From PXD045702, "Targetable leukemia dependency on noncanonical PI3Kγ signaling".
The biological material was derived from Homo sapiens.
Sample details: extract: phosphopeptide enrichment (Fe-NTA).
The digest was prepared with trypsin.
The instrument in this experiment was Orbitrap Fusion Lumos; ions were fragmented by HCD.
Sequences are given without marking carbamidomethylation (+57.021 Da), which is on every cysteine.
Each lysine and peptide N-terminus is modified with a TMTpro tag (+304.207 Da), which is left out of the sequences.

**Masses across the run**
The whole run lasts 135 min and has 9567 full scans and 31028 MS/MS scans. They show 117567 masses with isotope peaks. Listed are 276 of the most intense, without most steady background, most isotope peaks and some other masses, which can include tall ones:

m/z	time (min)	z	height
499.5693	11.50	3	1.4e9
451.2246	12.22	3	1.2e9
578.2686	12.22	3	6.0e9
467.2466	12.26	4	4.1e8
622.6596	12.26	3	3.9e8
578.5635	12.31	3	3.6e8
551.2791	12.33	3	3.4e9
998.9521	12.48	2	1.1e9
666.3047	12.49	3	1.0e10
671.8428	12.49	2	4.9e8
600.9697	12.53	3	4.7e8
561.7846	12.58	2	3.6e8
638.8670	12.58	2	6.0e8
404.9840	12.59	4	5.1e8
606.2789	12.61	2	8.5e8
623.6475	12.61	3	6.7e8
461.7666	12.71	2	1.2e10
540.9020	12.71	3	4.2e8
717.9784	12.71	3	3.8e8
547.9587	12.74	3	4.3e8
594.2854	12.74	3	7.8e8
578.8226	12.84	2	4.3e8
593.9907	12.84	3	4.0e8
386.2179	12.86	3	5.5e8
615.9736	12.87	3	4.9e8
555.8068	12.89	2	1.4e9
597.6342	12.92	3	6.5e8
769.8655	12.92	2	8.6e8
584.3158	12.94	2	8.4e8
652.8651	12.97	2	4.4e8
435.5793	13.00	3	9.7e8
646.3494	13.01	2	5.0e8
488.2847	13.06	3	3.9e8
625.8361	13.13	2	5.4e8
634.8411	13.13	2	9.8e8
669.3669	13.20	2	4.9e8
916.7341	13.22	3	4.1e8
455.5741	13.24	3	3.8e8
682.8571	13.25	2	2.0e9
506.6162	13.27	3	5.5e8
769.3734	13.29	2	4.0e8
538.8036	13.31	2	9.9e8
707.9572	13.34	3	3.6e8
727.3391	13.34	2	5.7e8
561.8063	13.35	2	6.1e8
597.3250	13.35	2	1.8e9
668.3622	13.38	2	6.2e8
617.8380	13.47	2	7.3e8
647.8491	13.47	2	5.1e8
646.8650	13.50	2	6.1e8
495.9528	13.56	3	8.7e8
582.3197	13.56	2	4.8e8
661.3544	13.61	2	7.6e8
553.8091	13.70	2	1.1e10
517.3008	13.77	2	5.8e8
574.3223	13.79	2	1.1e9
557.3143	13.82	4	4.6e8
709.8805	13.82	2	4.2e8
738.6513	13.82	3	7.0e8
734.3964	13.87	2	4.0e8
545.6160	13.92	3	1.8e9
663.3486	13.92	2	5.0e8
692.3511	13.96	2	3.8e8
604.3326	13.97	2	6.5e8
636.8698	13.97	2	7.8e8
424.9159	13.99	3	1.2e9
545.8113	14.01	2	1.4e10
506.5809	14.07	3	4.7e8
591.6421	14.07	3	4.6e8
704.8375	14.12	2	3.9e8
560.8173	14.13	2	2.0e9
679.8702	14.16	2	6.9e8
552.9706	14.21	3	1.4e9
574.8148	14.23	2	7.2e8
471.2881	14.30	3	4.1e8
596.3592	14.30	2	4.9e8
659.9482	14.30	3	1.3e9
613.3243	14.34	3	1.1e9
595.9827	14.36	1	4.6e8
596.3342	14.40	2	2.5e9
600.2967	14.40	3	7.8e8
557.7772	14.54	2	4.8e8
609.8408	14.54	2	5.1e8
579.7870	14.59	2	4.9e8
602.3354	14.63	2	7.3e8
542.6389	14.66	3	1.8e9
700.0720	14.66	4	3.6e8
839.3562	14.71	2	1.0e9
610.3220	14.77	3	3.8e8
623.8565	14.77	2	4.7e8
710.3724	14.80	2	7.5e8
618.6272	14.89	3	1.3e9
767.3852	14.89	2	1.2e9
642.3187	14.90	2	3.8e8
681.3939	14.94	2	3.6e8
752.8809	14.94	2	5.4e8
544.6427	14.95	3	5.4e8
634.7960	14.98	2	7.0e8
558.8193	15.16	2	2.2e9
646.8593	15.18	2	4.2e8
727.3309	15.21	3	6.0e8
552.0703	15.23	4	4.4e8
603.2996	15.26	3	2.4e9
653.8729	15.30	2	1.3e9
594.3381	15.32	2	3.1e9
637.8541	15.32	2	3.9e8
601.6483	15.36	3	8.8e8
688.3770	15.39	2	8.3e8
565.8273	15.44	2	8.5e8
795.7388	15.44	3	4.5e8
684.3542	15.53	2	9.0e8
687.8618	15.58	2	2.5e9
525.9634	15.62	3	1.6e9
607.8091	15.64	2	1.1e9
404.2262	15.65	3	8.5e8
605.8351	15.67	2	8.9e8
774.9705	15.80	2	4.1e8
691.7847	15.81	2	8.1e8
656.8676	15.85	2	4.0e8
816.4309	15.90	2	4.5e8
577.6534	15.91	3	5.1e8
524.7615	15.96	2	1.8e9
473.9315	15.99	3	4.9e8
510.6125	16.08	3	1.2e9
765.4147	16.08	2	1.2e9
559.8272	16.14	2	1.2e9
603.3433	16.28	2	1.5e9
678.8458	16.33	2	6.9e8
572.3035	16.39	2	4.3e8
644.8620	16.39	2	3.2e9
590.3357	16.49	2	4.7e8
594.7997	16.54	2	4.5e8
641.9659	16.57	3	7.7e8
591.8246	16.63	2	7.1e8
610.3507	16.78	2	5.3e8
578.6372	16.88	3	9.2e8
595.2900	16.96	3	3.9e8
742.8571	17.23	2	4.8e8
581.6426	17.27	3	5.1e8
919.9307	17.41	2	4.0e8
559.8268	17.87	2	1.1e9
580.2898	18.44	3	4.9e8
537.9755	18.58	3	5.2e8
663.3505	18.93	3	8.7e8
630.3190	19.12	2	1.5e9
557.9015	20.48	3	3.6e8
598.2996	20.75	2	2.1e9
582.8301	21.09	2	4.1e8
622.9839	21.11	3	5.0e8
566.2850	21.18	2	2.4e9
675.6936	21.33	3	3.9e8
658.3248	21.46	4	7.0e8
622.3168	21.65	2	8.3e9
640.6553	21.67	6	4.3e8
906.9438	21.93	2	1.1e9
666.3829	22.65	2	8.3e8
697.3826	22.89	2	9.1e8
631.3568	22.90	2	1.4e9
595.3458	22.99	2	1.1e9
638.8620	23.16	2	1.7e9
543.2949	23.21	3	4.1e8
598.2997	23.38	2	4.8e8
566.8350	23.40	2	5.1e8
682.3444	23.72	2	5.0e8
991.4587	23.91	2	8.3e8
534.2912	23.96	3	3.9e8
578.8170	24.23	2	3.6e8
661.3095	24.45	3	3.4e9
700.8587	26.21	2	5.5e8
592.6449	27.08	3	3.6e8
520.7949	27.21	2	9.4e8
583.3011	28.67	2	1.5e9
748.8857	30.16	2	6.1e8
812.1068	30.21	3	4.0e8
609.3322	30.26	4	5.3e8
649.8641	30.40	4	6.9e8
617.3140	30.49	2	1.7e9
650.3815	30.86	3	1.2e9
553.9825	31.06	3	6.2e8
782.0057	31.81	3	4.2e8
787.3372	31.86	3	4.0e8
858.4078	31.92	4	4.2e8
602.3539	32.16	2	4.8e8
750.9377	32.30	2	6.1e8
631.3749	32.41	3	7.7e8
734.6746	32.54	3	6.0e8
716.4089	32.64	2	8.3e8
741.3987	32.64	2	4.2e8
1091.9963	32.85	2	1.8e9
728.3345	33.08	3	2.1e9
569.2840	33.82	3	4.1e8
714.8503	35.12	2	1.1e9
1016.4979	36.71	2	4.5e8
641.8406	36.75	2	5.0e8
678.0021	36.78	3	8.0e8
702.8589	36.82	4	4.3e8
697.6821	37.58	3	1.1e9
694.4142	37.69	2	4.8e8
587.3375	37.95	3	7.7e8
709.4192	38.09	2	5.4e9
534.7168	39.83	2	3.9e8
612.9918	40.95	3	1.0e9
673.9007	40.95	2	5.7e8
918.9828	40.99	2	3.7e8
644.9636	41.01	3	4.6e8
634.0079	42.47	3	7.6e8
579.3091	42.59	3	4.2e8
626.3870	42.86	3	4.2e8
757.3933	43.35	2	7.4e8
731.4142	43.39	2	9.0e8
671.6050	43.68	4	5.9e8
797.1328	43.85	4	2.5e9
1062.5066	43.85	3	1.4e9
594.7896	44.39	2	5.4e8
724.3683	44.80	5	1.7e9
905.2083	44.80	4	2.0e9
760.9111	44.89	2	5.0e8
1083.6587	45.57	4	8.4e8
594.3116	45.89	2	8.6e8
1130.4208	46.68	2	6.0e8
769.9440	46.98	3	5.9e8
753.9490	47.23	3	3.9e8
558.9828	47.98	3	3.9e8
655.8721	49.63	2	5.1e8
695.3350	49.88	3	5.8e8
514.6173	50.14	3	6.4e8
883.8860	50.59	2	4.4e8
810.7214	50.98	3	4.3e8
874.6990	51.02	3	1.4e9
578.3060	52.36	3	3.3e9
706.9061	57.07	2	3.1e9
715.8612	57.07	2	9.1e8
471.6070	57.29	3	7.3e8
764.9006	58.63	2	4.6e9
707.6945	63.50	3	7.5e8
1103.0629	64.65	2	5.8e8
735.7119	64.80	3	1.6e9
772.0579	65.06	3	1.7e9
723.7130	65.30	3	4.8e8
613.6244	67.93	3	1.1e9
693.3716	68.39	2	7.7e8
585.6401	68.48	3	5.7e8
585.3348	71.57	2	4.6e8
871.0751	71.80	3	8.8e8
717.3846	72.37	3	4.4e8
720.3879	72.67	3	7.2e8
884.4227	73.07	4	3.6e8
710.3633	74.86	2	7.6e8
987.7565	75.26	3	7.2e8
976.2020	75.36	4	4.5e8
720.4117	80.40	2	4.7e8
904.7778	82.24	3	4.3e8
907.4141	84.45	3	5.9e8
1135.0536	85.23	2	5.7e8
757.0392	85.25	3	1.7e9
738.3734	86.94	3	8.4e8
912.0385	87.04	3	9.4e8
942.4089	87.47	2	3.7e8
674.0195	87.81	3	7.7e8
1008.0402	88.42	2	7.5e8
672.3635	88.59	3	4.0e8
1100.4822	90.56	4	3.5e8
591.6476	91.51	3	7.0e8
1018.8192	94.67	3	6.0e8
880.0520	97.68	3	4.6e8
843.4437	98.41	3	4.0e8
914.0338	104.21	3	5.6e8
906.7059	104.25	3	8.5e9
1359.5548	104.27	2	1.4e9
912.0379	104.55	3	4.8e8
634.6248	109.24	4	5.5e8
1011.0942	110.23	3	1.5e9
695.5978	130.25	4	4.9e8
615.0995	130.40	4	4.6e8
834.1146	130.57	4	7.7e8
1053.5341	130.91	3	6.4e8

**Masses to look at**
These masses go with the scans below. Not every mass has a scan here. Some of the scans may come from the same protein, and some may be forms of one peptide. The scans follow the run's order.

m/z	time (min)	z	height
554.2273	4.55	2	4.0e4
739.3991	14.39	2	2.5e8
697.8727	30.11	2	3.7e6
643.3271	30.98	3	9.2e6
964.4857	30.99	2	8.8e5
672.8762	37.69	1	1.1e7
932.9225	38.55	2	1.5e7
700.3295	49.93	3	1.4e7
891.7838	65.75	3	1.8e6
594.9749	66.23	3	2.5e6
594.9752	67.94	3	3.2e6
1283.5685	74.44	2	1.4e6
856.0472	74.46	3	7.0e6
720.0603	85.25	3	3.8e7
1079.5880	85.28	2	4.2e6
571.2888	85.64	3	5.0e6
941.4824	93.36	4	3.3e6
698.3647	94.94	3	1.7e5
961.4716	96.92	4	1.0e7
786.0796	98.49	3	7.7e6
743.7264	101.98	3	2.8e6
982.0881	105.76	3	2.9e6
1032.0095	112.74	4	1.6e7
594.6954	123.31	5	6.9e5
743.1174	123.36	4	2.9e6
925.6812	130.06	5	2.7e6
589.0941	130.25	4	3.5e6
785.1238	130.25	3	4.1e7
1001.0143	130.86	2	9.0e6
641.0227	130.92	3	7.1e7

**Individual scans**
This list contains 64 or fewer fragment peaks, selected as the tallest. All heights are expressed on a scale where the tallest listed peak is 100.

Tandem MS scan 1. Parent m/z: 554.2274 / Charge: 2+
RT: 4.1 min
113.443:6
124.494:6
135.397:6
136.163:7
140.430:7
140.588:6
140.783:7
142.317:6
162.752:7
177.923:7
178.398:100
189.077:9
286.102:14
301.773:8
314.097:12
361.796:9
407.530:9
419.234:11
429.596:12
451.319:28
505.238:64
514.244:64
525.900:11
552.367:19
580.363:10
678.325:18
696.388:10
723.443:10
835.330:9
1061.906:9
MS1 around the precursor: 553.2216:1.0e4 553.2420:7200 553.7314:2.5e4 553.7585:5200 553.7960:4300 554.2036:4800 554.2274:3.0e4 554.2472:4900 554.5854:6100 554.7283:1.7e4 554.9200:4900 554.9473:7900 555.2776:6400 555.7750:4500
Suggested sequence: none found

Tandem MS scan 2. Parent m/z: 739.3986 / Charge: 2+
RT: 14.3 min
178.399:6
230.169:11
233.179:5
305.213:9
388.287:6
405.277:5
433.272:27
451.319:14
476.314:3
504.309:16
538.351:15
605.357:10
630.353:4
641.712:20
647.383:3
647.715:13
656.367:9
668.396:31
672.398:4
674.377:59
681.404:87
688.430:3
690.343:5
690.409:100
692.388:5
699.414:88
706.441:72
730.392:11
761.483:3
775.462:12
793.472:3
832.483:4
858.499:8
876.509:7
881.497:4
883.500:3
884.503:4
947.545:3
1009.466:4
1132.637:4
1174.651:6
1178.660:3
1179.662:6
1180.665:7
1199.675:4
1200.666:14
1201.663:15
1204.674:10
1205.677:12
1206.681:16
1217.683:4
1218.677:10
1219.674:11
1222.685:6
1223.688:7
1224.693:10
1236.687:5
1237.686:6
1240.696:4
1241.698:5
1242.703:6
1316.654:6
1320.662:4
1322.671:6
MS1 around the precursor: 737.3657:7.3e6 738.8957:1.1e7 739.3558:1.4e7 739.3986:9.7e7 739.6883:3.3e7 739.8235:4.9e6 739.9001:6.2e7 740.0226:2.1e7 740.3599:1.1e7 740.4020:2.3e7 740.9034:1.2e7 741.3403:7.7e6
Suggested sequence: QATS[Phospho]PASK - near certain
Protein: Nucleolar transcription factor 1 (UBTF, P17480)
Interpreted peaks: 305.21 -> tag ion; 405.28 -> a1; 433.27 -> b1; 451.32 -> y1; 476.31 -> a2; 504.31 -> b2; 538.35 -> y2; 605.36 -> b3; 674.38 -> b4-H3PO4; 688.43 -> y4-H2O; 690.41 -> parent-H3PO4 2+; 706.44 -> y4; 730.39 -> parent-H2O 2+; 775.46 -> y5-H3PO4; 876.51 -> y6-H3PO4; 947.55 -> y7-H3PO4; 1009.47 -> b7-H2O

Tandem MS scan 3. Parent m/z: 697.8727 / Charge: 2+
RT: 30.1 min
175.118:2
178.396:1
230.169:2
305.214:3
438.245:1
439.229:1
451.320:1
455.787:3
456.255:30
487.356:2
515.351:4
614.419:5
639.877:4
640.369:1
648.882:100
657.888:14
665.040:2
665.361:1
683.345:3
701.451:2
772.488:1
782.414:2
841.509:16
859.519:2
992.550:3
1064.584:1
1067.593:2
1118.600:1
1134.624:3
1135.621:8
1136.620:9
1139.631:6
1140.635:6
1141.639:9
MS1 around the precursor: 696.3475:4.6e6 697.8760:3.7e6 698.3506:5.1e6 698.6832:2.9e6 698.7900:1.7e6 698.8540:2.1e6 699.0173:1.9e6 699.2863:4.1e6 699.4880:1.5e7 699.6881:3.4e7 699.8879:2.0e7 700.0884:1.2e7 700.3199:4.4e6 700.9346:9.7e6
Suggested sequence: PIVSAS[Phospho]PPSR - near certain
Protein: RNA-binding protein 33 (RBM33, Q96EV2)
Interpreted peaks: 175.12 -> y1; 305.21 -> tag ion; 438.25 -> y4-H2O; 439.23 -> y4-NH3; 456.26 -> y4; 487.36 -> a2; 515.35 -> b2; 614.42 -> b3; 648.88 -> parent-H3PO4 2+; 683.35 -> y7-H3PO4; 701.45 -> b4; 772.49 -> b5; 782.41 -> y8-H3PO4; 841.51 -> b6-H3PO4

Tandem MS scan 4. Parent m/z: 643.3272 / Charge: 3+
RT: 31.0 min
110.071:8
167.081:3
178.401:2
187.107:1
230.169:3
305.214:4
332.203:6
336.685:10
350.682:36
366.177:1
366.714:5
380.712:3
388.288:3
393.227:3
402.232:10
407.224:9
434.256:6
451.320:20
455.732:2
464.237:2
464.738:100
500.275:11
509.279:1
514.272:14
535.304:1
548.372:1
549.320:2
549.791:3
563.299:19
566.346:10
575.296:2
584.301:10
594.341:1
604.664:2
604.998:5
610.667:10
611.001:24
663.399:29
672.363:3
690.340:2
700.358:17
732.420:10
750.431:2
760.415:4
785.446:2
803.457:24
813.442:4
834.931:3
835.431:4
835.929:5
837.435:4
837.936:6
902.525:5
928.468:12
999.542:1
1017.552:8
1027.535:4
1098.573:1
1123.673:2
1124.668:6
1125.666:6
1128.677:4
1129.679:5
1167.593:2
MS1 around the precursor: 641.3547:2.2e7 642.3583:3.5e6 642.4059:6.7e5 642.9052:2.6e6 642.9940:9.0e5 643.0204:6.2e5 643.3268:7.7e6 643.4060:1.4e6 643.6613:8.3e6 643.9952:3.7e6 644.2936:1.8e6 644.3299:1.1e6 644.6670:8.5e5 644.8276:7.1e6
Suggested sequence: EEHLDVAS[Phospho]PDK - near certain
Protein: Lethal(3)malignant brain tumor-like protein 2 (L3MBTL2, Q969R5)
Interpreted peaks: 110.07 -> imm. H; 305.21 -> tag ion; 332.20 -> y3 2+; 350.68 -> b3 2+; 366.18 -> int. HLD; 366.71 -> y4-H3PO4 2+; 402.23 -> y5-H3PO4 2+; 407.22 -> b4 2+; 434.26 -> b1; 451.32 -> y1; 455.73 -> b5-H2O 2+; 464.74 -> b5 2+; 509.28 -> y7-H3PO4 2+; 514.27 -> b6 2+; 535.30 -> a2; 549.32 -> y2-NH3; 549.79 -> b7 2+; 563.30 -> b2; 566.35 -> y2; 584.30 -> b8-H3PO4 2+; 610.67 -> parent-H3PO4 3+; 663.40 -> y3; 672.36 -> a3; 690.34 -> b10-H3PO4 2+; 700.36 -> b3; 732.42 -> y4-H3PO4; 785.45 -> a4; 803.46 -> y5-H3PO4; 813.44 -> b4; 902.53 -> y6-H3PO4; 928.47 -> b5; 999.54 -> a6; 1017.55 -> y7-H3PO4; 1027.54 -> b6; 1098.57 -> b7; 1167.59 -> b8-H3PO4

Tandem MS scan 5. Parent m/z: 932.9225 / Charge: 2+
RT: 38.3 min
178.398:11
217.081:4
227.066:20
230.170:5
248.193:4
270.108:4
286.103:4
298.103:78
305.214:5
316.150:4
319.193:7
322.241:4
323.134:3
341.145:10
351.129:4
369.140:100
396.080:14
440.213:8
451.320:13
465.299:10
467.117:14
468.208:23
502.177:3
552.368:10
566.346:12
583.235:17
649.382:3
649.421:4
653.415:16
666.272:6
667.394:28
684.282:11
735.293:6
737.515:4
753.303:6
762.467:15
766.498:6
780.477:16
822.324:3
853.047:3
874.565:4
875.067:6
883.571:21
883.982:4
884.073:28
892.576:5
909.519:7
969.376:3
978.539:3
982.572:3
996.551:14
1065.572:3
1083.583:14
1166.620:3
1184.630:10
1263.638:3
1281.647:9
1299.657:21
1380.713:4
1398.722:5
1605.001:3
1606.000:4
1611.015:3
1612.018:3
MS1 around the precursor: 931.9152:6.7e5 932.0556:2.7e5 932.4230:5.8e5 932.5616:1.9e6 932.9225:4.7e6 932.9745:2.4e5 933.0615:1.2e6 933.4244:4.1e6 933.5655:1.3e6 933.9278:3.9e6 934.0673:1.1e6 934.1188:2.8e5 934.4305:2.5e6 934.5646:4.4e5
Suggested sequence: unidentified

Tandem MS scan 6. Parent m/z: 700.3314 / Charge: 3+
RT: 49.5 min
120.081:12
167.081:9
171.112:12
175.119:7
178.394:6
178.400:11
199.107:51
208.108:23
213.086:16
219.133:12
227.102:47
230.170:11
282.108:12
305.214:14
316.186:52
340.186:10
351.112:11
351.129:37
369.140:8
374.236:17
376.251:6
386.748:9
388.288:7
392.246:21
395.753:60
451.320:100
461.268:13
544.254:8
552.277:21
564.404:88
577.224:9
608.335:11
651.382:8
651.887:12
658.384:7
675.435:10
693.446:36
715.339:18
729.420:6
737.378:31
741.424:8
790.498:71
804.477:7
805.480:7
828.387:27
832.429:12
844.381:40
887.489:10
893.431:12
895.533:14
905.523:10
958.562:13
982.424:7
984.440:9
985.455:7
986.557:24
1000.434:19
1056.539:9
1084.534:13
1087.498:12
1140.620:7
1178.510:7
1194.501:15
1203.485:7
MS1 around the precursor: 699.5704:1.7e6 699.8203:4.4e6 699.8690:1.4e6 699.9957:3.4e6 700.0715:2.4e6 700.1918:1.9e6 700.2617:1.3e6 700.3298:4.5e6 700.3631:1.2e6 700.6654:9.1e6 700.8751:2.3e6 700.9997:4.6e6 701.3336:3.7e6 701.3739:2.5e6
Suggested sequence: no confident match

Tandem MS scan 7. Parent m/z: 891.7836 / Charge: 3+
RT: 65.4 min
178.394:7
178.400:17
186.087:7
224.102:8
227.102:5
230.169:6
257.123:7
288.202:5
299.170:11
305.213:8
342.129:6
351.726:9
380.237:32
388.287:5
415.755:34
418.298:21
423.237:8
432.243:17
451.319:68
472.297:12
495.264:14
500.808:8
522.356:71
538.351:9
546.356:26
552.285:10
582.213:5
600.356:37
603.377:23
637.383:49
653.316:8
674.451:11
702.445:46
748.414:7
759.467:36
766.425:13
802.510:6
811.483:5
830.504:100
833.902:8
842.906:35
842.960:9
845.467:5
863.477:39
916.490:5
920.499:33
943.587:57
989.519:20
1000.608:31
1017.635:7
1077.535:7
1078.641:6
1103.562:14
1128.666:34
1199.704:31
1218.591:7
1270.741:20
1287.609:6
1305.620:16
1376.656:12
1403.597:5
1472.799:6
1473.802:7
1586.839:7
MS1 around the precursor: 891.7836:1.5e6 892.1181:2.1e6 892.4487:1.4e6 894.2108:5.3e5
Suggested sequence: LQGVGALGQAASDNS[Phospho]GPEDAK - near certain
Protein: BOS complex subunit NOMO2 (NOMO2, Q5JPE7) (or a close relative)
Interpreted peaks: 186.09 -> int. QG; 227.10 -> int. PE; 257.12 -> int. GQA; 299.17 -> int. LGQ; 305.21 -> tag ion; 342.13 -> int. PED; 418.30 -> b1; 423.24 -> y5-H2O 2+; 432.24 -> y5 2+; 451.32 -> y1; 495.26 -> y7-H3PO4 2+; 522.36 -> y2; 546.36 -> b2; 552.29 -> y8-H3PO4 2+; 603.38 -> b3; 637.38 -> y3; 653.32 -> y10-H3PO4 2+; 674.45 -> a4; 702.45 -> b4; 748.41 -> y4-H2O; 759.47 -> b5; 766.43 -> y4; 802.51 -> a6; 830.50 -> b6; 845.47 -> y5-H2O; 863.48 -> y5; 920.50 -> y6; 943.59 -> b7; 989.52 -> y7-H3PO4; 1000.61 -> b8; 1103.56 -> y8-H3PO4; 1128.67 -> b9; 1199.70 -> b10; 1218.59 -> y9-H3PO4; 1270.74 -> b11; 1305.62 -> y10-H3PO4; 1376.66 -> y11-H3PO4; 1403.60 -> y10; 1472.80 -> b13; 1473.80 -> b13 13C; 1586.84 -> b14

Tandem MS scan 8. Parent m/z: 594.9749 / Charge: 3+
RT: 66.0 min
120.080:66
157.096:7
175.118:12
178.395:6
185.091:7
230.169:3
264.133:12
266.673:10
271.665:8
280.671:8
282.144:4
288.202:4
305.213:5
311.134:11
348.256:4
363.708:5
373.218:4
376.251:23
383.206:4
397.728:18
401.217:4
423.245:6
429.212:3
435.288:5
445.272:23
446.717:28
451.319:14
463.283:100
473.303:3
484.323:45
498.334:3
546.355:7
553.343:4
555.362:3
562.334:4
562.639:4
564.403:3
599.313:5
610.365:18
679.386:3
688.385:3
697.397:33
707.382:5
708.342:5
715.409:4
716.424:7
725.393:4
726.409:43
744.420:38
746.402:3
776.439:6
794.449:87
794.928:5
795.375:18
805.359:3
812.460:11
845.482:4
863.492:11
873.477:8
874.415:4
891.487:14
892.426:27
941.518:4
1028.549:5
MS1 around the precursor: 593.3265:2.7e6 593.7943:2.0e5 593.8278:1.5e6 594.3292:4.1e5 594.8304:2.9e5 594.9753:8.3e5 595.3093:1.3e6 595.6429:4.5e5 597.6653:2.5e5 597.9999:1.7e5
Suggested sequence: ASPPSFPSGS[Phospho]PVLR - near certain
Protein: Protein FAM117A (FAM117A, Q9C073)
Interpreted peaks: 120.08 -> imm. F; 157.10 -> int. SP-CO; 175.12 -> y1; 185.09 -> int. SP; 264.13 -> int. SPP-H2O; 282.14 -> int. SPP; 288.20 -> y2; 305.21 -> tag ion; 348.26 -> a1; 376.25 -> b1; 397.73 -> y8-H3PO4 2+; 429.21 -> int. PPSF; 435.29 -> a2; 445.27 -> b2-H2O; 446.72 -> y8 2+; 463.28 -> b2; 484.32 -> y4; 553.34 -> y5-H3PO4; 610.37 -> y6-H3PO4; 697.40 -> y7-H3PO4; 708.34 -> y6; 716.42 -> a5; 726.41 -> b5-H2O; 744.42 -> b5; 794.45 -> y8-H3PO4; 795.38 -> y7; 863.49 -> a6; 873.48 -> b6-H2O; 874.42 -> y8-H2O; 891.49 -> b6; 892.43 -> y8; 941.52 -> y9-H3PO4; 1028.55 -> y10-H3PO4

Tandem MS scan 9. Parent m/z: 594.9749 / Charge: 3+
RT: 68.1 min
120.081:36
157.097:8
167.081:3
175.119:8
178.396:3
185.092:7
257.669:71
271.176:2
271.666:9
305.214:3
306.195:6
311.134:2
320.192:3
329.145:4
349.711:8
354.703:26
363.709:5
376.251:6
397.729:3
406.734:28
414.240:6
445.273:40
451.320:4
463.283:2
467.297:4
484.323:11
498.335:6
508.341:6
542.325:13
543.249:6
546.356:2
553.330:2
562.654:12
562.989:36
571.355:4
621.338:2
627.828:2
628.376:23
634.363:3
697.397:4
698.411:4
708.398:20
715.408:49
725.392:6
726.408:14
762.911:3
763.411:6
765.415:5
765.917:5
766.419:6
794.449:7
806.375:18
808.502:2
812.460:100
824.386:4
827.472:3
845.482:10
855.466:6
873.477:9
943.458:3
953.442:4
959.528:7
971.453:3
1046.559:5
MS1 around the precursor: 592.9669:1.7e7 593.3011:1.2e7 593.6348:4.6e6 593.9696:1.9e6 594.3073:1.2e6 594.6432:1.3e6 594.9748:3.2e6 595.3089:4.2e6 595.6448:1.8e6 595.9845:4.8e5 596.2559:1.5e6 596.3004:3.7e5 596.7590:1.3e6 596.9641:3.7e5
Same precursor as scan 8, but 2 min later. A modification may sit on another residue here, which would move the fragments between the two sites. The peaks in common include that scan's b1, y1 and y4.
Suggested sequence: AS[Phospho]PPSFPSGSPVLR - near certain
Protein: Protein FAM117A (FAM117A, Q9C073)
Interpreted peaks: 120.08 -> imm. F; 157.10 -> int. PS-CO; 167.08 -> int. PS-H2O; 175.12 -> y1; 185.09 -> int. PS; 271.18 -> y2-NH3; 305.21 -> tag ion; 329.15 -> int. PSGS; 376.25 -> b1; 397.73 -> y8-H2O 2+; 406.73 -> y8 2+; 445.27 -> b2-H3PO4; 467.30 -> y4-NH3; 484.32 -> y4; 542.33 -> b3-H3PO4; 543.25 -> b2; 571.36 -> y5; 628.38 -> y6; 697.40 -> y7-H2O; 715.41 -> y7; 726.41 -> b5-H3PO4; 794.45 -> y8-H2O; 806.38 -> b5-H2O; 812.46 -> y8; 824.39 -> b5; 873.48 -> b6-H3PO4; 943.46 -> a6; 953.44 -> b6-H2O; 959.53 -> y9; 971.45 -> b6; 1046.56 -> y10

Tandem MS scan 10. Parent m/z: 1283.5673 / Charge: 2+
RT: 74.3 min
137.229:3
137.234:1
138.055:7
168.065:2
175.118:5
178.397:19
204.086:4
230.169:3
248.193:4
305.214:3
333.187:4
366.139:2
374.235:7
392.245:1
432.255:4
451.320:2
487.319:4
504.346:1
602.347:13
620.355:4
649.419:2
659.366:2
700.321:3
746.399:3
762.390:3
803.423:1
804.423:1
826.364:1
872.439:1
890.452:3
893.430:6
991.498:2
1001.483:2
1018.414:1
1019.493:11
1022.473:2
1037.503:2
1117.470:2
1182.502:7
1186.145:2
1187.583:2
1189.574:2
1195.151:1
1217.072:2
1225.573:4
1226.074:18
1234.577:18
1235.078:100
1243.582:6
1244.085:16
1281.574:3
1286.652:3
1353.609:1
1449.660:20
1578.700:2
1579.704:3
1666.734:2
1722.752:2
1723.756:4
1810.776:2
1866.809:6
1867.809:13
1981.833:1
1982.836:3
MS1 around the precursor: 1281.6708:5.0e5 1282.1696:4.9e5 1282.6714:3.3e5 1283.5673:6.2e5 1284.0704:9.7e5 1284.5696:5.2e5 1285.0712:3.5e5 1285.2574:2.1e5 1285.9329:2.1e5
Suggested sequence: S[Phospho]LDGSGSEPAVCEMCGIVGTR - near certain
Protein: Lethal(3)malignant brain tumor-like protein 2 (L3MBTL2, Q969R5)
Interpreted peaks: 175.12 -> y1; 305.21 -> tag ion; 333.19 -> y3; 432.26 -> y4; 487.32 -> b2-H3PO4; 602.35 -> b3-H3PO4; 659.37 -> b4-H3PO4; 700.32 -> b3; 746.40 -> b5-H3PO4; 762.39 -> y7; 803.42 -> b6-H3PO4; 826.36 -> b5-H2O; 890.45 -> b7-H3PO4; 893.43 -> y8; 1019.49 -> b8-H3PO4; 1022.47 -> y9; 1117.47 -> b8; 1182.50 -> y10; 1187.58 -> b10-H3PO4; 1234.58 -> parent-H3PO4 2+; 1281.57 -> y11; 1286.65 -> b11-H3PO4; 1449.66 -> y13; 1578.70 -> y14; 1579.70 -> y14 13C; 1722.75 -> y16; 1723.76 -> y16 13C; 1866.81 -> y18; 1867.81 -> y18 13C; 1981.83 -> y19

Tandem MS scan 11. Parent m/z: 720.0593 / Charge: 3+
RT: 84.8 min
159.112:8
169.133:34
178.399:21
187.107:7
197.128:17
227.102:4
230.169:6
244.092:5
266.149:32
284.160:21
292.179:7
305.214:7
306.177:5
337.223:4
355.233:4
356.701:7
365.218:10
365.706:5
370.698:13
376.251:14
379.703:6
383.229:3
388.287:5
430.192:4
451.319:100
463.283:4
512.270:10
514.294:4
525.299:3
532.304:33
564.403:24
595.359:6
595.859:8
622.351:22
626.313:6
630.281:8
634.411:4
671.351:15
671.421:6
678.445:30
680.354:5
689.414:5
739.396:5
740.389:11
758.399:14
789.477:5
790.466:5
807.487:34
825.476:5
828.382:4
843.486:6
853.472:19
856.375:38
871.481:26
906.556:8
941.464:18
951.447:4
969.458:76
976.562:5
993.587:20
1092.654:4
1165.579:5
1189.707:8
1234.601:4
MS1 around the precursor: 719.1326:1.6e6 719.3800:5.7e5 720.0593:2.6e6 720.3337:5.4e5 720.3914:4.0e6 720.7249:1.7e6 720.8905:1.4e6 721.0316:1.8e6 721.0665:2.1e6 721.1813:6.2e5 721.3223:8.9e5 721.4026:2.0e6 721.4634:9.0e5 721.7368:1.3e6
Suggested sequence: ASS[Phospho]PELPVSVENIK - near certain
Protein: Lethal(3)malignant brain tumor-like protein 2 (L3MBTL2, Q969R5)
Interpreted peaks: 159.11 -> int. VS-CO; 169.13 -> int. PV-CO; 187.11 -> int. VS; 197.13 -> int. PV; 227.10 -> int. PE; 244.09 -> int. EN; 266.15 -> int. PVS-H2O; 284.16 -> int. PVS; 305.21 -> tag ion; 376.25 -> b1; 383.23 -> int. PVSV; 430.19 -> int. SVEN; 451.32 -> y1; 463.28 -> b2; 512.27 -> int. PVSVE; 532.30 -> b3-H3PO4; 564.40 -> y2; 595.36 -> y8 2+; 595.86 -> y8 2+ 13C; 626.31 -> int. PVSVEN; 630.28 -> b3; 678.45 -> y3; 758.40 -> b5-H3PO4; 789.48 -> y4-H2O; 790.47 -> y4-NH3; 807.49 -> y4; 828.38 -> a5; 856.38 -> b5; 871.48 -> b6-H3PO4; 906.56 -> y5; 941.46 -> a6; 951.45 -> b6-H2O; 969.46 -> b6; 976.56 -> y6-NH3; 993.59 -> y6; 1092.65 -> y7; 1165.58 -> b8; 1189.71 -> y8; 1234.60 -> b9-H2O

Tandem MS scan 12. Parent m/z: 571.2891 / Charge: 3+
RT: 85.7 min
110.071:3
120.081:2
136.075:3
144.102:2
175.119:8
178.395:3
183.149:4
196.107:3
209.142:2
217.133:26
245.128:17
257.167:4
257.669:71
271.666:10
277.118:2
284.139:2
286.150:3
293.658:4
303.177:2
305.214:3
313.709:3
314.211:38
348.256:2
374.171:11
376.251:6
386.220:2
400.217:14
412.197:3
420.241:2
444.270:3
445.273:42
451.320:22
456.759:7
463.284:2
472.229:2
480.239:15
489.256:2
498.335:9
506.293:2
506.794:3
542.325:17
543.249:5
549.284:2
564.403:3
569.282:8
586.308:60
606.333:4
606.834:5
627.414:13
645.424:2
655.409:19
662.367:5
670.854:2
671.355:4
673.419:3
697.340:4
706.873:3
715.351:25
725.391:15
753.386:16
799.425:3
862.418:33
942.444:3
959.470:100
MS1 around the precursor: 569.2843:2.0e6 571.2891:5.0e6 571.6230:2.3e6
Suggested sequence: AS[Phospho]PLPFEPWQR - near certain
Protein: Protein FAM117A (FAM117A, Q9C073)
Interpreted peaks: 120.08 -> imm. F; 175.12 -> y1; 217.13 -> int. PF-CO; 245.13 -> int. PF; 277.12 -> int. FE; 284.14 -> int. PW; 286.15 -> y2-NH3; 293.66 -> y4 2+; 303.18 -> y2; 305.21 -> tag ion; 348.26 -> a1; 374.17 -> int. PFE; 376.25 -> b1; 412.20 -> int. PWQ; 445.27 -> b2-H3PO4; 472.23 -> y3-NH3; 480.24 -> y7 2+; 489.26 -> y3; 542.33 -> b3-H3PO4; 543.25 -> b2; 569.28 -> y4-NH3; 586.31 -> y4; 655.41 -> b4-H3PO4; 697.34 -> y5-H2O; 715.35 -> y5; 725.39 -> a4; 753.39 -> b4; 862.42 -> y6; 942.44 -> y7-NH3; 959.47 -> y7

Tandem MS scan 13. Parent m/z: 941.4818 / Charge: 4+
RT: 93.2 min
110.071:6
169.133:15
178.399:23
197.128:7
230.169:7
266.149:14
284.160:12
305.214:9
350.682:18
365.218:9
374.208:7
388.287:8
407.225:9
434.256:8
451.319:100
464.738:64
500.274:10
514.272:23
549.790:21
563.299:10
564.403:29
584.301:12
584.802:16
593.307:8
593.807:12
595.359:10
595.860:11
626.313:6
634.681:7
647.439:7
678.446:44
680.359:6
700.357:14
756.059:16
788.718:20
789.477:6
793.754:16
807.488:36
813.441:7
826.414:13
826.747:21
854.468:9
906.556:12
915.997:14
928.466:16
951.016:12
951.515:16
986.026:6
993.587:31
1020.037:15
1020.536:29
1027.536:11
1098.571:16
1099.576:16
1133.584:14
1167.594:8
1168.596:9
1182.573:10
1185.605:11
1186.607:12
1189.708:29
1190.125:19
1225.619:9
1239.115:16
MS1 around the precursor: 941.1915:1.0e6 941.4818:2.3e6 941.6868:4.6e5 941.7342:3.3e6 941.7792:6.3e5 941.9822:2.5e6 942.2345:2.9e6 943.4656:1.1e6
Against scan 11, the neutral mass is about 1604.74 Da heavier. Shared peaks include that scan's y1, y2, y3, y4, y5, y6, y8 and y8 2+.
Suggested sequence: EEHLDVASPDKAS[Phospho]S[Phospho]PELPVSVENIK - very likely
Protein: Lethal(3)malignant brain tumor-like protein 2 (L3MBTL2, Q969R5)
Interpreted peaks: 110.07 -> imm. H; 169.13 -> int. PV-CO; 197.13 -> int. PV; 266.15 -> int. PVS-H2O; 284.16 -> int. PVS; 305.21 -> tag ion; 350.68 -> b3 2+; 407.23 -> b4 2+; 434.26 -> b1; 451.32 -> y1; 464.74 -> b5 2+; 514.27 -> b6 2+; 549.79 -> b7 2+; 563.30 -> b2; 564.40 -> y2; 584.30 -> b8-H2O 2+; 584.80 -> b8-H2O 2+ 13C; 593.31 -> b8 2+; 595.36 -> y8 2+; 595.86 -> y8 2+ 13C; 626.31 -> int. PVSVEN; 678.45 -> y3; 700.36 -> b3; 789.48 -> y4-H2O; 807.49 -> y4; 813.44 -> b4; 906.56 -> y5; 928.47 -> b5; 951.02 -> b12 2+; 951.52 -> b12 2+ 13C; 993.59 -> y6; 1027.54 -> b6; 1098.57 -> b7; 1099.58 -> b7 13C; 1167.59 -> b8-H2O; 1168.60 -> b8-H2O 13C; 1185.61 -> b8; 1186.61 -> b8 13C; 1189.71 -> y8

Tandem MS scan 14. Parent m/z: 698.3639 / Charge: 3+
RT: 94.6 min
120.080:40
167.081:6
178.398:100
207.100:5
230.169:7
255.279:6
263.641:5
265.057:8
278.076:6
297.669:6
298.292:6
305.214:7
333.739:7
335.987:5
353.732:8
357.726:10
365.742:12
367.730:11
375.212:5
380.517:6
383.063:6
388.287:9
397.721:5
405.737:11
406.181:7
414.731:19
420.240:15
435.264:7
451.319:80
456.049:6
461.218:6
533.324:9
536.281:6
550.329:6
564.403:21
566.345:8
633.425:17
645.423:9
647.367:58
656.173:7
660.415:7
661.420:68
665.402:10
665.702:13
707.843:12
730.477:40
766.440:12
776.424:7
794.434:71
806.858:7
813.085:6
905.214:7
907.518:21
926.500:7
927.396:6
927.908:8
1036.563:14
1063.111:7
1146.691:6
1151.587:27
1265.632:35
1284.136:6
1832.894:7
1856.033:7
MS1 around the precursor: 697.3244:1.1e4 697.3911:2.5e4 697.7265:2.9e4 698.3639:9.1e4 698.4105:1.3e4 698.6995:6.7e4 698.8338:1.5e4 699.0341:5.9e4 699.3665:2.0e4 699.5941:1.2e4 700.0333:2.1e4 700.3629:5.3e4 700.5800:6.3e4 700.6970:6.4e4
Suggested sequence: DLNFLEDNPS[Phospho]LK - near certain
Protein: Serine/threonine-protein kinase SIK2 (SIK2, Q9H0K1)
Interpreted peaks: 120.08 -> imm. F; 265.06 -> int. PS[Phospho]; 305.21 -> tag ion; 365.74 -> y4-H3PO4 2+; 414.73 -> y4 2+; 420.24 -> b1; 451.32 -> y1; 533.32 -> b2; 564.40 -> y2; 633.43 -> y3-H3PO4; 647.37 -> b3; 665.70 -> parent-H3PO4 3+; 730.48 -> y4-H3PO4; 766.44 -> a4; 776.42 -> b4-H2O; 794.43 -> b4; 907.52 -> b5; 1036.56 -> b6; 1151.59 -> b7; 1265.63 -> b8

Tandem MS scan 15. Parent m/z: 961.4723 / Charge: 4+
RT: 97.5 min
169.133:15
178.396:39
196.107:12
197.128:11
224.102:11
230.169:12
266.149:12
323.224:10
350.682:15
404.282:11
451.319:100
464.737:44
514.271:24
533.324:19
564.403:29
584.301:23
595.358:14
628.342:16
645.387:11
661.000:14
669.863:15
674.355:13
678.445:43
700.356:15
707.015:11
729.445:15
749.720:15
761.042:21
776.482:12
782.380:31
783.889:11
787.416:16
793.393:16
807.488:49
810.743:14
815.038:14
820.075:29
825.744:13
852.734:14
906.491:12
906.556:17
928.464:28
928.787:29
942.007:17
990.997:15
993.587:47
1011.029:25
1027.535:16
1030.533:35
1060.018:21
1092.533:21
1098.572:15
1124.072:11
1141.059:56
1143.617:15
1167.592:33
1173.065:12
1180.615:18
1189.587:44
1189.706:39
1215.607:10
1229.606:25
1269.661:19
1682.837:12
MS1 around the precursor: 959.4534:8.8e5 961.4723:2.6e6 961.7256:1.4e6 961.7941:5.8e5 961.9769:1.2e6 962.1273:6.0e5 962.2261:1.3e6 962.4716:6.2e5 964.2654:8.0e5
Compared with scan 13, this peptide measures about 79.96 Da heavier. The peaks in common include that scan's y1, y2, y3, y4, y5, y6, y8 and y8 2+. Shifted by that mass, divided by the ion's charge: that scan's b12 2+ to 991.00.
Suggested sequence: EEHLDVAS[Phospho]PDKAS[Phospho]S[Phospho]PELPVSVENIK - near certain
Protein: Lethal(3)malignant brain tumor-like protein 2 (L3MBTL2, Q969R5)
Interpreted peaks: 169.13 -> int. PV-CO; 197.13 -> int. PV; 350.68 -> b3 2+; 451.32 -> y1; 464.74 -> b5 2+; 514.27 -> b6 2+; 564.40 -> y2; 584.30 -> b8-H3PO4 2+; 595.36 -> y8 2+; 645.39 -> int. PDK; 661.00 -> b12 3+; 678.45 -> y3; 700.36 -> b3; 807.49 -> y4; 906.49 -> b11-H3PO4 2+; 906.56 -> y5; 928.46 -> b5; 942.01 -> b12-H3PO4 2+; 991.00 -> b12 2+; 993.59 -> y6; 1027.54 -> b6; 1098.57 -> b7; 1167.59 -> b8-H3PO4; 1189.71 -> y8

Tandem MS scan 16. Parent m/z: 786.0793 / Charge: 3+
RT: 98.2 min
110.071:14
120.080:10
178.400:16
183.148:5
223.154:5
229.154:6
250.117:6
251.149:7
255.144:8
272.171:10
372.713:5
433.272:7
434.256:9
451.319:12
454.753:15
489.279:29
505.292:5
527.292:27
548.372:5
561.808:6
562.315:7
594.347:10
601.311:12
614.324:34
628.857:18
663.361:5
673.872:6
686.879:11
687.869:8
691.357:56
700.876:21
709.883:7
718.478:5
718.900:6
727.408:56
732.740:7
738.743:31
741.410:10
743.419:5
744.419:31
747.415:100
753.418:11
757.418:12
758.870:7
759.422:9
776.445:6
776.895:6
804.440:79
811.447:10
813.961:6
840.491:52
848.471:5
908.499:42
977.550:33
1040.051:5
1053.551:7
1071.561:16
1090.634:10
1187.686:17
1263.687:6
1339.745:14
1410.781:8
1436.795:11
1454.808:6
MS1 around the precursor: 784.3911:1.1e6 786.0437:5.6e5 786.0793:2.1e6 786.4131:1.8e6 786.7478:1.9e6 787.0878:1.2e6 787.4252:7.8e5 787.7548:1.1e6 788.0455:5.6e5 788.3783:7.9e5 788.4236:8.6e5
Suggested sequence: EAGELPTS[Phospho]PLHLLSPGTPR - near certain
Protein: Lethal(3)malignant brain tumor-like protein 2 (L3MBTL2, Q969R5)
Interpreted peaks: 110.07 -> imm. H; 223.15 -> int. LH-CO; 251.15 -> int. LH; 255.14 -> y2-NH3; 272.17 -> y2; 434.26 -> b1; 489.28 -> y9 2+; 505.29 -> b2; 527.29 -> y5; 562.32 -> b3; 594.35 -> y11 2+; 614.32 -> y6; 628.86 -> y12-H3PO4 2+; 663.36 -> a4; 691.36 -> b4; 709.88 -> b11-H3PO4 2+; 727.41 -> y7; 753.42 -> parent-H3PO4 3+; 758.87 -> b11 2+; 776.45 -> a5; 776.90 -> y14 2+; 804.44 -> b5; 840.49 -> y8; 977.55 -> y9; 1071.56 -> b8-H3PO4; 1090.63 -> y10; 1187.69 -> y11; 1454.81 -> y14-H3PO4

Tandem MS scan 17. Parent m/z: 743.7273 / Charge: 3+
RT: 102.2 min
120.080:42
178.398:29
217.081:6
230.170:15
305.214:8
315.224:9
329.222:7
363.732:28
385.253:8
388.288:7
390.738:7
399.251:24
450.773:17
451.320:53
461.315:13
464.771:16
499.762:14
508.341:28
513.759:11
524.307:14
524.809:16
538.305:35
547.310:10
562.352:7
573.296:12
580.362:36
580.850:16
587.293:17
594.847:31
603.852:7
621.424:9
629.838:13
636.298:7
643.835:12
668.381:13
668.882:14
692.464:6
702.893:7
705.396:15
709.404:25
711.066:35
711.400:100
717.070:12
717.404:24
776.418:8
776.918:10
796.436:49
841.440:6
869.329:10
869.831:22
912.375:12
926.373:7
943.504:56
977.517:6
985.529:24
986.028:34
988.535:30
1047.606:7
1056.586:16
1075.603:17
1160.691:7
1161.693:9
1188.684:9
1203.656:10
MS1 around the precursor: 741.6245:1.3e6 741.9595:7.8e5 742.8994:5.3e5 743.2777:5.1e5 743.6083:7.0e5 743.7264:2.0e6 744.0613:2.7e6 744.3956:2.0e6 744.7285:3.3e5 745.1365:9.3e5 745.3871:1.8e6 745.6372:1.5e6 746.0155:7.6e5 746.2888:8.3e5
Suggested sequence: RPVS[Phospho]AMFIFSEEK - near certain
Protein: Nucleolar transcription factor 1 (UBTF, P17480)
Interpreted peaks: 120.08 -> imm. F; 217.08 -> int. SE; 305.21 -> tag ion; 329.22 -> b3 2+; 363.73 -> b4-H3PO4 2+; 399.25 -> b5-H3PO4 2+; 451.32 -> y1; 461.32 -> b1; 464.77 -> b6-H3PO4 2+; 513.76 -> b6 2+; 538.31 -> b7-H3PO4 2+; 562.35 -> y2-H2O; 580.36 -> y2; 587.29 -> b7 2+; 594.85 -> b8-H3PO4 2+; 643.84 -> b8 2+; 668.38 -> b9-H3PO4 2+; 668.88 -> b9-H3PO4 2+ 13C; 709.40 -> y3; 711.07 -> parent-H3PO4 3+; 776.42 -> b11-H3PO4 2+; 776.92 -> b11-H3PO4 2+ 13C; 796.44 -> y4; 943.50 -> y5; 1056.59 -> y6; 1075.60 -> b7-H3PO4; 1188.68 -> b8-H3PO4; 1203.66 -> y7

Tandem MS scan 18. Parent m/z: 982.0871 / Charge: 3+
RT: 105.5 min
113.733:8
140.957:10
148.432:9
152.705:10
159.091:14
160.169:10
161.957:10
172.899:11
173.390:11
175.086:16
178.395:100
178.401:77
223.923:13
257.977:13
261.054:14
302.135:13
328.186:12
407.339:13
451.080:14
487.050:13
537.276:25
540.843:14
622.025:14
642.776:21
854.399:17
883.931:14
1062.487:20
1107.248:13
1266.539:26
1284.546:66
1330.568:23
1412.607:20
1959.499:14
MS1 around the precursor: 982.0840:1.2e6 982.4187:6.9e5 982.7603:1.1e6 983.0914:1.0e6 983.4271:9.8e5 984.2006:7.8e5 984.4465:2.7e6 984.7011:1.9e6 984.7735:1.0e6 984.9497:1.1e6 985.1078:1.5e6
Suggested sequence: unassigned

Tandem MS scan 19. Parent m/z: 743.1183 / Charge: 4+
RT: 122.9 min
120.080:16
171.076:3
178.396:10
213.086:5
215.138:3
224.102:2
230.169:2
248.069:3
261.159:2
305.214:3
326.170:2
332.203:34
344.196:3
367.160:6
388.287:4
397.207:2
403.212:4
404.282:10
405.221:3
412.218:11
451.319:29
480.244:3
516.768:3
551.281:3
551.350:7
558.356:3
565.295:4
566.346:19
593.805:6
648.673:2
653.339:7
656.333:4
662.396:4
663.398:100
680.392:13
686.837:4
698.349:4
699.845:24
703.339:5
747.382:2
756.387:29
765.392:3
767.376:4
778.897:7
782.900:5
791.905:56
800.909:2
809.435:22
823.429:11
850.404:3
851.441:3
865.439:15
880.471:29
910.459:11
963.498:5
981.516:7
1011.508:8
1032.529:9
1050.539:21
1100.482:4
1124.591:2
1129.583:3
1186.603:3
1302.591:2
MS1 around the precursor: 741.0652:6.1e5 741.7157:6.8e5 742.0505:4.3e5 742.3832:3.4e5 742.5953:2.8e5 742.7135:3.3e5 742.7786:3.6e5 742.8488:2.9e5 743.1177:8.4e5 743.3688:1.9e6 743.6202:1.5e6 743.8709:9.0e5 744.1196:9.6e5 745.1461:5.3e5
Suggested sequence: VFEEATS[Phospho]PGPDLAFLTSCPDK - near certain
Protein: Protein FAM117A (FAM117A, Q9C073)
Interpreted peaks: 120.08 -> imm. F; 213.09 -> int. PD; 215.14 -> int. LT; 248.07 -> int. SC; 261.16 -> int. FL; 305.21 -> tag ion; 326.17 -> int. PDL; 332.20 -> y3 2+; 367.16 -> int. PGPD; 397.21 -> int. PDLA; 403.21 -> y4-H2O 2+; 404.28 -> b1; 412.22 -> y4 2+; 451.32 -> y1; 480.24 -> int. PGPDL; 551.28 -> int. PGPDLA; 551.35 -> b2; 566.35 -> y2; 663.40 -> y3; 680.39 -> b3; 809.44 -> b4; 823.43 -> y4; 880.47 -> b5; 910.46 -> y5; 981.52 -> b6; 1011.51 -> y6; 1050.54 -> b7-H3PO4; 1124.59 -> y7; 1302.59 -> b9

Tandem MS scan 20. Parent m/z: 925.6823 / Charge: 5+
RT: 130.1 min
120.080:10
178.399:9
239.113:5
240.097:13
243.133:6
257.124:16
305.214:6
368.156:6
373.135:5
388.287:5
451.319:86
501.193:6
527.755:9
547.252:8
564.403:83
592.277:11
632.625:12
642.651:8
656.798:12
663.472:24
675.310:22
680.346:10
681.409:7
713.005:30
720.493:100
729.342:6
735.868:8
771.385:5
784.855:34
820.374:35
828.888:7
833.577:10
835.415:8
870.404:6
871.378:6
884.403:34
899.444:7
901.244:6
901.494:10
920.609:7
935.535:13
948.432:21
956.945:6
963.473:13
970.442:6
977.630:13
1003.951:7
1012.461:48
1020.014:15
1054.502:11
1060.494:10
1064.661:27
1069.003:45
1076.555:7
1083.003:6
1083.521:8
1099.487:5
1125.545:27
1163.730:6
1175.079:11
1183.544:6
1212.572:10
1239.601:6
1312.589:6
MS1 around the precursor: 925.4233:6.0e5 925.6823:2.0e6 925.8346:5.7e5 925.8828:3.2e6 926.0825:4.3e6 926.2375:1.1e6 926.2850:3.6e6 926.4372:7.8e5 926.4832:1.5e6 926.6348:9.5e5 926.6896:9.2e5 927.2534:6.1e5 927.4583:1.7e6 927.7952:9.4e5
Suggested sequence: ANS[Phospho]HFIEEQQAQQQLIVEQQDEQLELVSGSIGVLK - near certain
Protein: Syntaxin-6 (STX6, O43752)
Interpreted peaks: 120.08 -> imm. F; 243.13 -> int. IE; 257.12 -> int. QQ; 305.21 -> tag ion; 373.14 -> int. QDE; 451.32 -> y1; 501.19 -> int. EQQD; 527.76 -> b6 2+; 564.40 -> y2; 592.28 -> b7 2+; 656.80 -> b8 2+; 663.47 -> y3; 720.49 -> y4; 735.87 -> b10-H3PO4 2+; 771.39 -> b11-H3PO4 2+; 784.86 -> b10 2+; 820.37 -> b11 2+; 833.58 -> y5; 835.42 -> b12-H3PO4 2+; 884.40 -> b12 2+; 899.44 -> b13-H3PO4 2+; 920.61 -> y6; 948.43 -> b13 2+; 963.47 -> b14-H3PO4 2+; 977.63 -> y7; 1003.95 -> b14-NH3 2+; 1012.46 -> b14 2+; 1020.01 -> b15-H3PO4 2+; 1054.50 -> b6; 1060.49 -> b15-NH3 2+; 1064.66 -> y8; 1069.00 -> b15 2+; 1076.56 -> b16-H3PO4 2+; 1125.55 -> b16 2+; 1163.73 -> y9; 1175.08 -> b17 2+; 1183.54 -> b7; 1239.60 -> b18 2+; 1312.59 -> b8

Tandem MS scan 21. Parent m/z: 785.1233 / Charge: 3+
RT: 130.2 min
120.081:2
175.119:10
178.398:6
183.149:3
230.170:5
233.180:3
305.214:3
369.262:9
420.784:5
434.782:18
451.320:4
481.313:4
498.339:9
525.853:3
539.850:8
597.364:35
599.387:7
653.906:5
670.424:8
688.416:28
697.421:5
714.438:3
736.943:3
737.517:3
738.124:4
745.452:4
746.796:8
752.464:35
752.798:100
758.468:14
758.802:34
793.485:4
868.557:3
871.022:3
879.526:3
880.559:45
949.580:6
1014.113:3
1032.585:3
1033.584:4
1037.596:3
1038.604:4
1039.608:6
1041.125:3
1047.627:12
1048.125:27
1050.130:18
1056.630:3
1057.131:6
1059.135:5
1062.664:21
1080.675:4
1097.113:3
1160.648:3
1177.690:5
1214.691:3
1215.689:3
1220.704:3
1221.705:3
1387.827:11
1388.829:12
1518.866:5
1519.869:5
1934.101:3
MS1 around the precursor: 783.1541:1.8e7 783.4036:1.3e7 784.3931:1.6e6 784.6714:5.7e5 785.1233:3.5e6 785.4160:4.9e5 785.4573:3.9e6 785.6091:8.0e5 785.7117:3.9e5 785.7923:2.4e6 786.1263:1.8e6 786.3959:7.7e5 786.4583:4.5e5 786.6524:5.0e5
Suggested sequence: KMPLDLS[Phospho]PLATPIIR - near certain
Protein: Cyclic AMP-dependent transcription factor ATF-2 (ATF2, P15336)
Interpreted peaks: 175.12 -> y1; 305.21 -> tag ion; 369.26 -> b1 2+; 434.78 -> b2 2+; 481.31 -> y4-NH3; 498.34 -> y4; 539.85 -> b4 2+; 597.36 -> b5 2+; 599.39 -> y5; 653.91 -> b6 2+; 670.42 -> y6; 688.42 -> b7-H3PO4 2+; 736.94 -> b8-H3PO4 2+; 737.52 -> b1; 752.46 -> parent-H3PO4 3+; 793.49 -> b9-H3PO4 2+; 868.56 -> b2; 879.53 -> b11-H3PO4 2+; 880.56 -> y8; 949.58 -> y9-H3PO4; 1033.58 -> b13 2+; 1062.66 -> y10-H3PO4; 1160.65 -> y10; 1177.69 -> y11-H3PO4; 1387.83 -> y13-H3PO4; 1388.83 -> y13-H3PO4 13C; 1518.87 -> y14-H3PO4; 1519.87 -> y14-H3PO4 13C

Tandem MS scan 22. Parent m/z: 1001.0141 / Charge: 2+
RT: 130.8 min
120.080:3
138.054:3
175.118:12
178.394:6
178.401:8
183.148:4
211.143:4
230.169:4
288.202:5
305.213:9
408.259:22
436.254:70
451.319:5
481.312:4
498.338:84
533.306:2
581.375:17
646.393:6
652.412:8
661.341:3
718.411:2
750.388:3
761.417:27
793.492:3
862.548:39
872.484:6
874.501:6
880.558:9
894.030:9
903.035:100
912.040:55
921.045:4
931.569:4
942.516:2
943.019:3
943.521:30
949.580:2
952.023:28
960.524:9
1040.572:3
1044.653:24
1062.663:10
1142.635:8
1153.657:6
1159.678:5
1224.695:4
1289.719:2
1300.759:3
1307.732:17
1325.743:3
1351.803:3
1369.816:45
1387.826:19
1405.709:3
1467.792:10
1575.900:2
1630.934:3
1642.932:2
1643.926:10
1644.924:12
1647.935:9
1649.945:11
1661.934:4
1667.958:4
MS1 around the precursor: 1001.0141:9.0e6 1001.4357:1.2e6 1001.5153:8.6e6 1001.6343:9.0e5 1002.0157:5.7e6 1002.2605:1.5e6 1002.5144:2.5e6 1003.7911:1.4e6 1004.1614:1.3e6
Suggested sequence: MPLDLS[Phospho]PLAT[Phospho]PIIR - near certain
Protein: Cyclic AMP-dependent transcription factor ATF-2 (ATF2, P15336)
Interpreted peaks: 175.12 -> y1; 183.15 -> int. PL-CO; 211.14 -> int. PL; 288.20 -> y2; 305.21 -> tag ion; 408.26 -> a1; 436.25 -> b1; 481.31 -> y4-NH3; 498.34 -> y4; 533.31 -> b2; 581.38 -> y5-H3PO4; 646.39 -> b3; 652.41 -> y6-H3PO4; 661.34 -> y5-H2O; 750.39 -> y6; 761.42 -> b4; 862.55 -> y8-H3PO4; 874.50 -> b5; 942.52 -> y8-H2O; 943.52 -> b6-H3PO4; 952.02 -> parent-H3PO4 2+; 960.52 -> y8; 1040.57 -> b7-H3PO4; 1142.64 -> y10-H3PO4; 1153.66 -> b8-H3PO4; 1224.70 -> b9-H3PO4; 1405.71 -> b10-H3PO4; 1467.79 -> y13-H3PO4

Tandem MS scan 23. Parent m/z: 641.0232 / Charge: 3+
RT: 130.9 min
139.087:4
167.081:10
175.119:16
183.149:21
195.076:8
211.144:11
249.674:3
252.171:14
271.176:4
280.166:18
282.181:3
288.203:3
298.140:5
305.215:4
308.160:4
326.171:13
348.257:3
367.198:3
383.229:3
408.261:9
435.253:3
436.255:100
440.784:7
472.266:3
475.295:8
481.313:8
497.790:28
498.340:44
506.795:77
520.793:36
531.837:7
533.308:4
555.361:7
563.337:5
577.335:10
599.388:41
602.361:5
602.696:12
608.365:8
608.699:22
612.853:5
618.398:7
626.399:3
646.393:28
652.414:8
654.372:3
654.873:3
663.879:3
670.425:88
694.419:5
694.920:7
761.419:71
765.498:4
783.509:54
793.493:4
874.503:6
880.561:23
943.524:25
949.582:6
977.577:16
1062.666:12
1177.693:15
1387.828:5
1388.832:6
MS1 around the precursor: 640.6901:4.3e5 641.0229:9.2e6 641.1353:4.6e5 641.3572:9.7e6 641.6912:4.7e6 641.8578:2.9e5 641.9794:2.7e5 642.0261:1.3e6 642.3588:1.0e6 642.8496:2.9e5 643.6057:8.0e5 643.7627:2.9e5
Against scan 22, the neutral mass is about 79.97 Da lighter. Shared peaks include scan 22's b1, b2, b3, b4, b5, y1, y2 and y4. Shifted by that mass: that scan's y6 to 670.43, y8 to 880.56.
Suggested sequence: MPLDLS[Phospho]PLATPIIR - near certain
Protein: Cyclic AMP-dependent transcription factor ATF-2 (ATF2, P15336)
Interpreted peaks: 175.12 -> y1; 183.15 -> int. PL-CO; 211.14 -> int. PL; 249.67 -> y4 2+; 271.18 -> y2-NH3; 282.18 -> int. PLA; 288.20 -> y2; 305.22 -> tag ion; 326.17 -> int. PLD; 383.23 -> int. PLAT; 408.26 -> a1; 436.26 -> b1; 440.78 -> y8 2+; 475.30 -> y9-H3PO4 2+; 481.31 -> y4-NH3; 498.34 -> y4; 531.84 -> y10-H3PO4 2+; 533.31 -> b2; 599.39 -> y5; 608.37 -> parent-H3PO4 3+; 618.40 -> a3; 646.39 -> b3; 652.41 -> y6-H2O; 670.43 -> y6; 694.42 -> y13-H3PO4 2+; 694.92 -> y13-H3PO4 2+ 13C; 761.42 -> b4; 765.50 -> y7-H2O; 783.51 -> y7; 874.50 -> b5; 880.56 -> y8; 943.52 -> b6-H3PO4; 949.58 -> y9-H3PO4; 1062.67 -> y10-H3PO4; 1177.69 -> y11-H3PO4; 1387.83 -> y13-H3PO4; 1388.83 -> y13-H3PO4 13C

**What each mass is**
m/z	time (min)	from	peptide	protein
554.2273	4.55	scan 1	no label	-
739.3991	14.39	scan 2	QATS[Phospho]PASK	UBTF
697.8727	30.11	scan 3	PIVSAS[Phospho]PPSR	RBM33
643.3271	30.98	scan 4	EEHLDVAS[Phospho]PDK	L3MBTL2
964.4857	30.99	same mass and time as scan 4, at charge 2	EEHLDVAS[Phospho]PDK	L3MBTL2
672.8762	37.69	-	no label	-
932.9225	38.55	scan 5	no label	-
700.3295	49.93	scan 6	no label	-
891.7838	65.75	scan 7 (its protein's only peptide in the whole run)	LQGVGALGQAASDNS[Phospho]GPEDAK	NOMO2 (or a close relative) (rests on one peptide)
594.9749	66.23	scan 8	ASPPSFPSGS[Phospho]PVLR	FAM117A
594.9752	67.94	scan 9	AS[Phospho]PPSFPSGSPVLR	FAM117A
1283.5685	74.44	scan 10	S[Phospho]LDGSGSEPAVCEMCGIVGTR	L3MBTL2
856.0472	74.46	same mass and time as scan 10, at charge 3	S[Phospho]LDGSGSEPAVCEMCGIVGTR	L3MBTL2
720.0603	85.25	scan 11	ASS[Phospho]PELPVSVENIK	L3MBTL2
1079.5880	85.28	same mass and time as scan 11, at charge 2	ASS[Phospho]PELPVSVENIK	L3MBTL2
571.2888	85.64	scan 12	AS[Phospho]PLPFEPWQR	FAM117A
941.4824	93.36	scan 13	EEHLDVASPDKAS[Phospho]S[Phospho]PELPVSVENIK	L3MBTL2
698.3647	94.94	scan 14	DLNFLEDNPS[Phospho]LK	SIK2
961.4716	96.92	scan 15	EEHLDVAS[Phospho]PDKAS[Phospho]S[Phospho]PELPVSVENIK	L3MBTL2
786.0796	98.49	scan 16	EAGELPTS[Phospho]PLHLLSPGTPR	L3MBTL2
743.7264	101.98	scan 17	RPVS[Phospho]AMFIFSEEK	UBTF
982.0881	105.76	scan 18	no label	-
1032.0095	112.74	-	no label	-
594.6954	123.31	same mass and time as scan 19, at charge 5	VFEEATS[Phospho]PGPDLAFLTSCPDK	FAM117A
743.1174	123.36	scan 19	VFEEATS[Phospho]PGPDLAFLTSCPDK	FAM117A
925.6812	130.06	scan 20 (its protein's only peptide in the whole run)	ANS[Phospho]HFIEEQQAQQQLIVEQQDEQLELVSGSIGVLK	STX6 (rests on one peptide)
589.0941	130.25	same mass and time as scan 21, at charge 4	KMPLDLS[Phospho]PLATPIIR	ATF2
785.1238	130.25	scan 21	KMPLDLS[Phospho]PLATPIIR	ATF2
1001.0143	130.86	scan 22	MPLDLS[Phospho]PLAT[Phospho]PIIR	ATF2
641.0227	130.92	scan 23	MPLDLS[Phospho]PLATPIIR	ATF2

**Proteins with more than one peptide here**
- Scans 2 and 17: 2 peptides of Nucleolar transcription factor 1 (UBTF, P17480). These scans cover residues 386-393 and 409-421 of its 764 residues.
- Scans 4, 10, 11, 13, 15 and 16: 5 peptides of Lethal(3)malignant brain tumor-like protein 2 (L3MBTL2, Q969R5). These scans cover residues 60-99 and 676-700 of its 705 residues.
- Scans 8, 9, 12 and 19: 3 peptides of Protein FAM117A (FAM117A, Q9C073). These scans cover residues 192-205, 349-369 and 427-437 of its 453 residues.
- Scans 21, 22 and 23: 2 peptides of Cyclic AMP-dependent transcription factor ATF-2 (ATF2, P15336). These scans cover residues 106-120 of its 505 residues.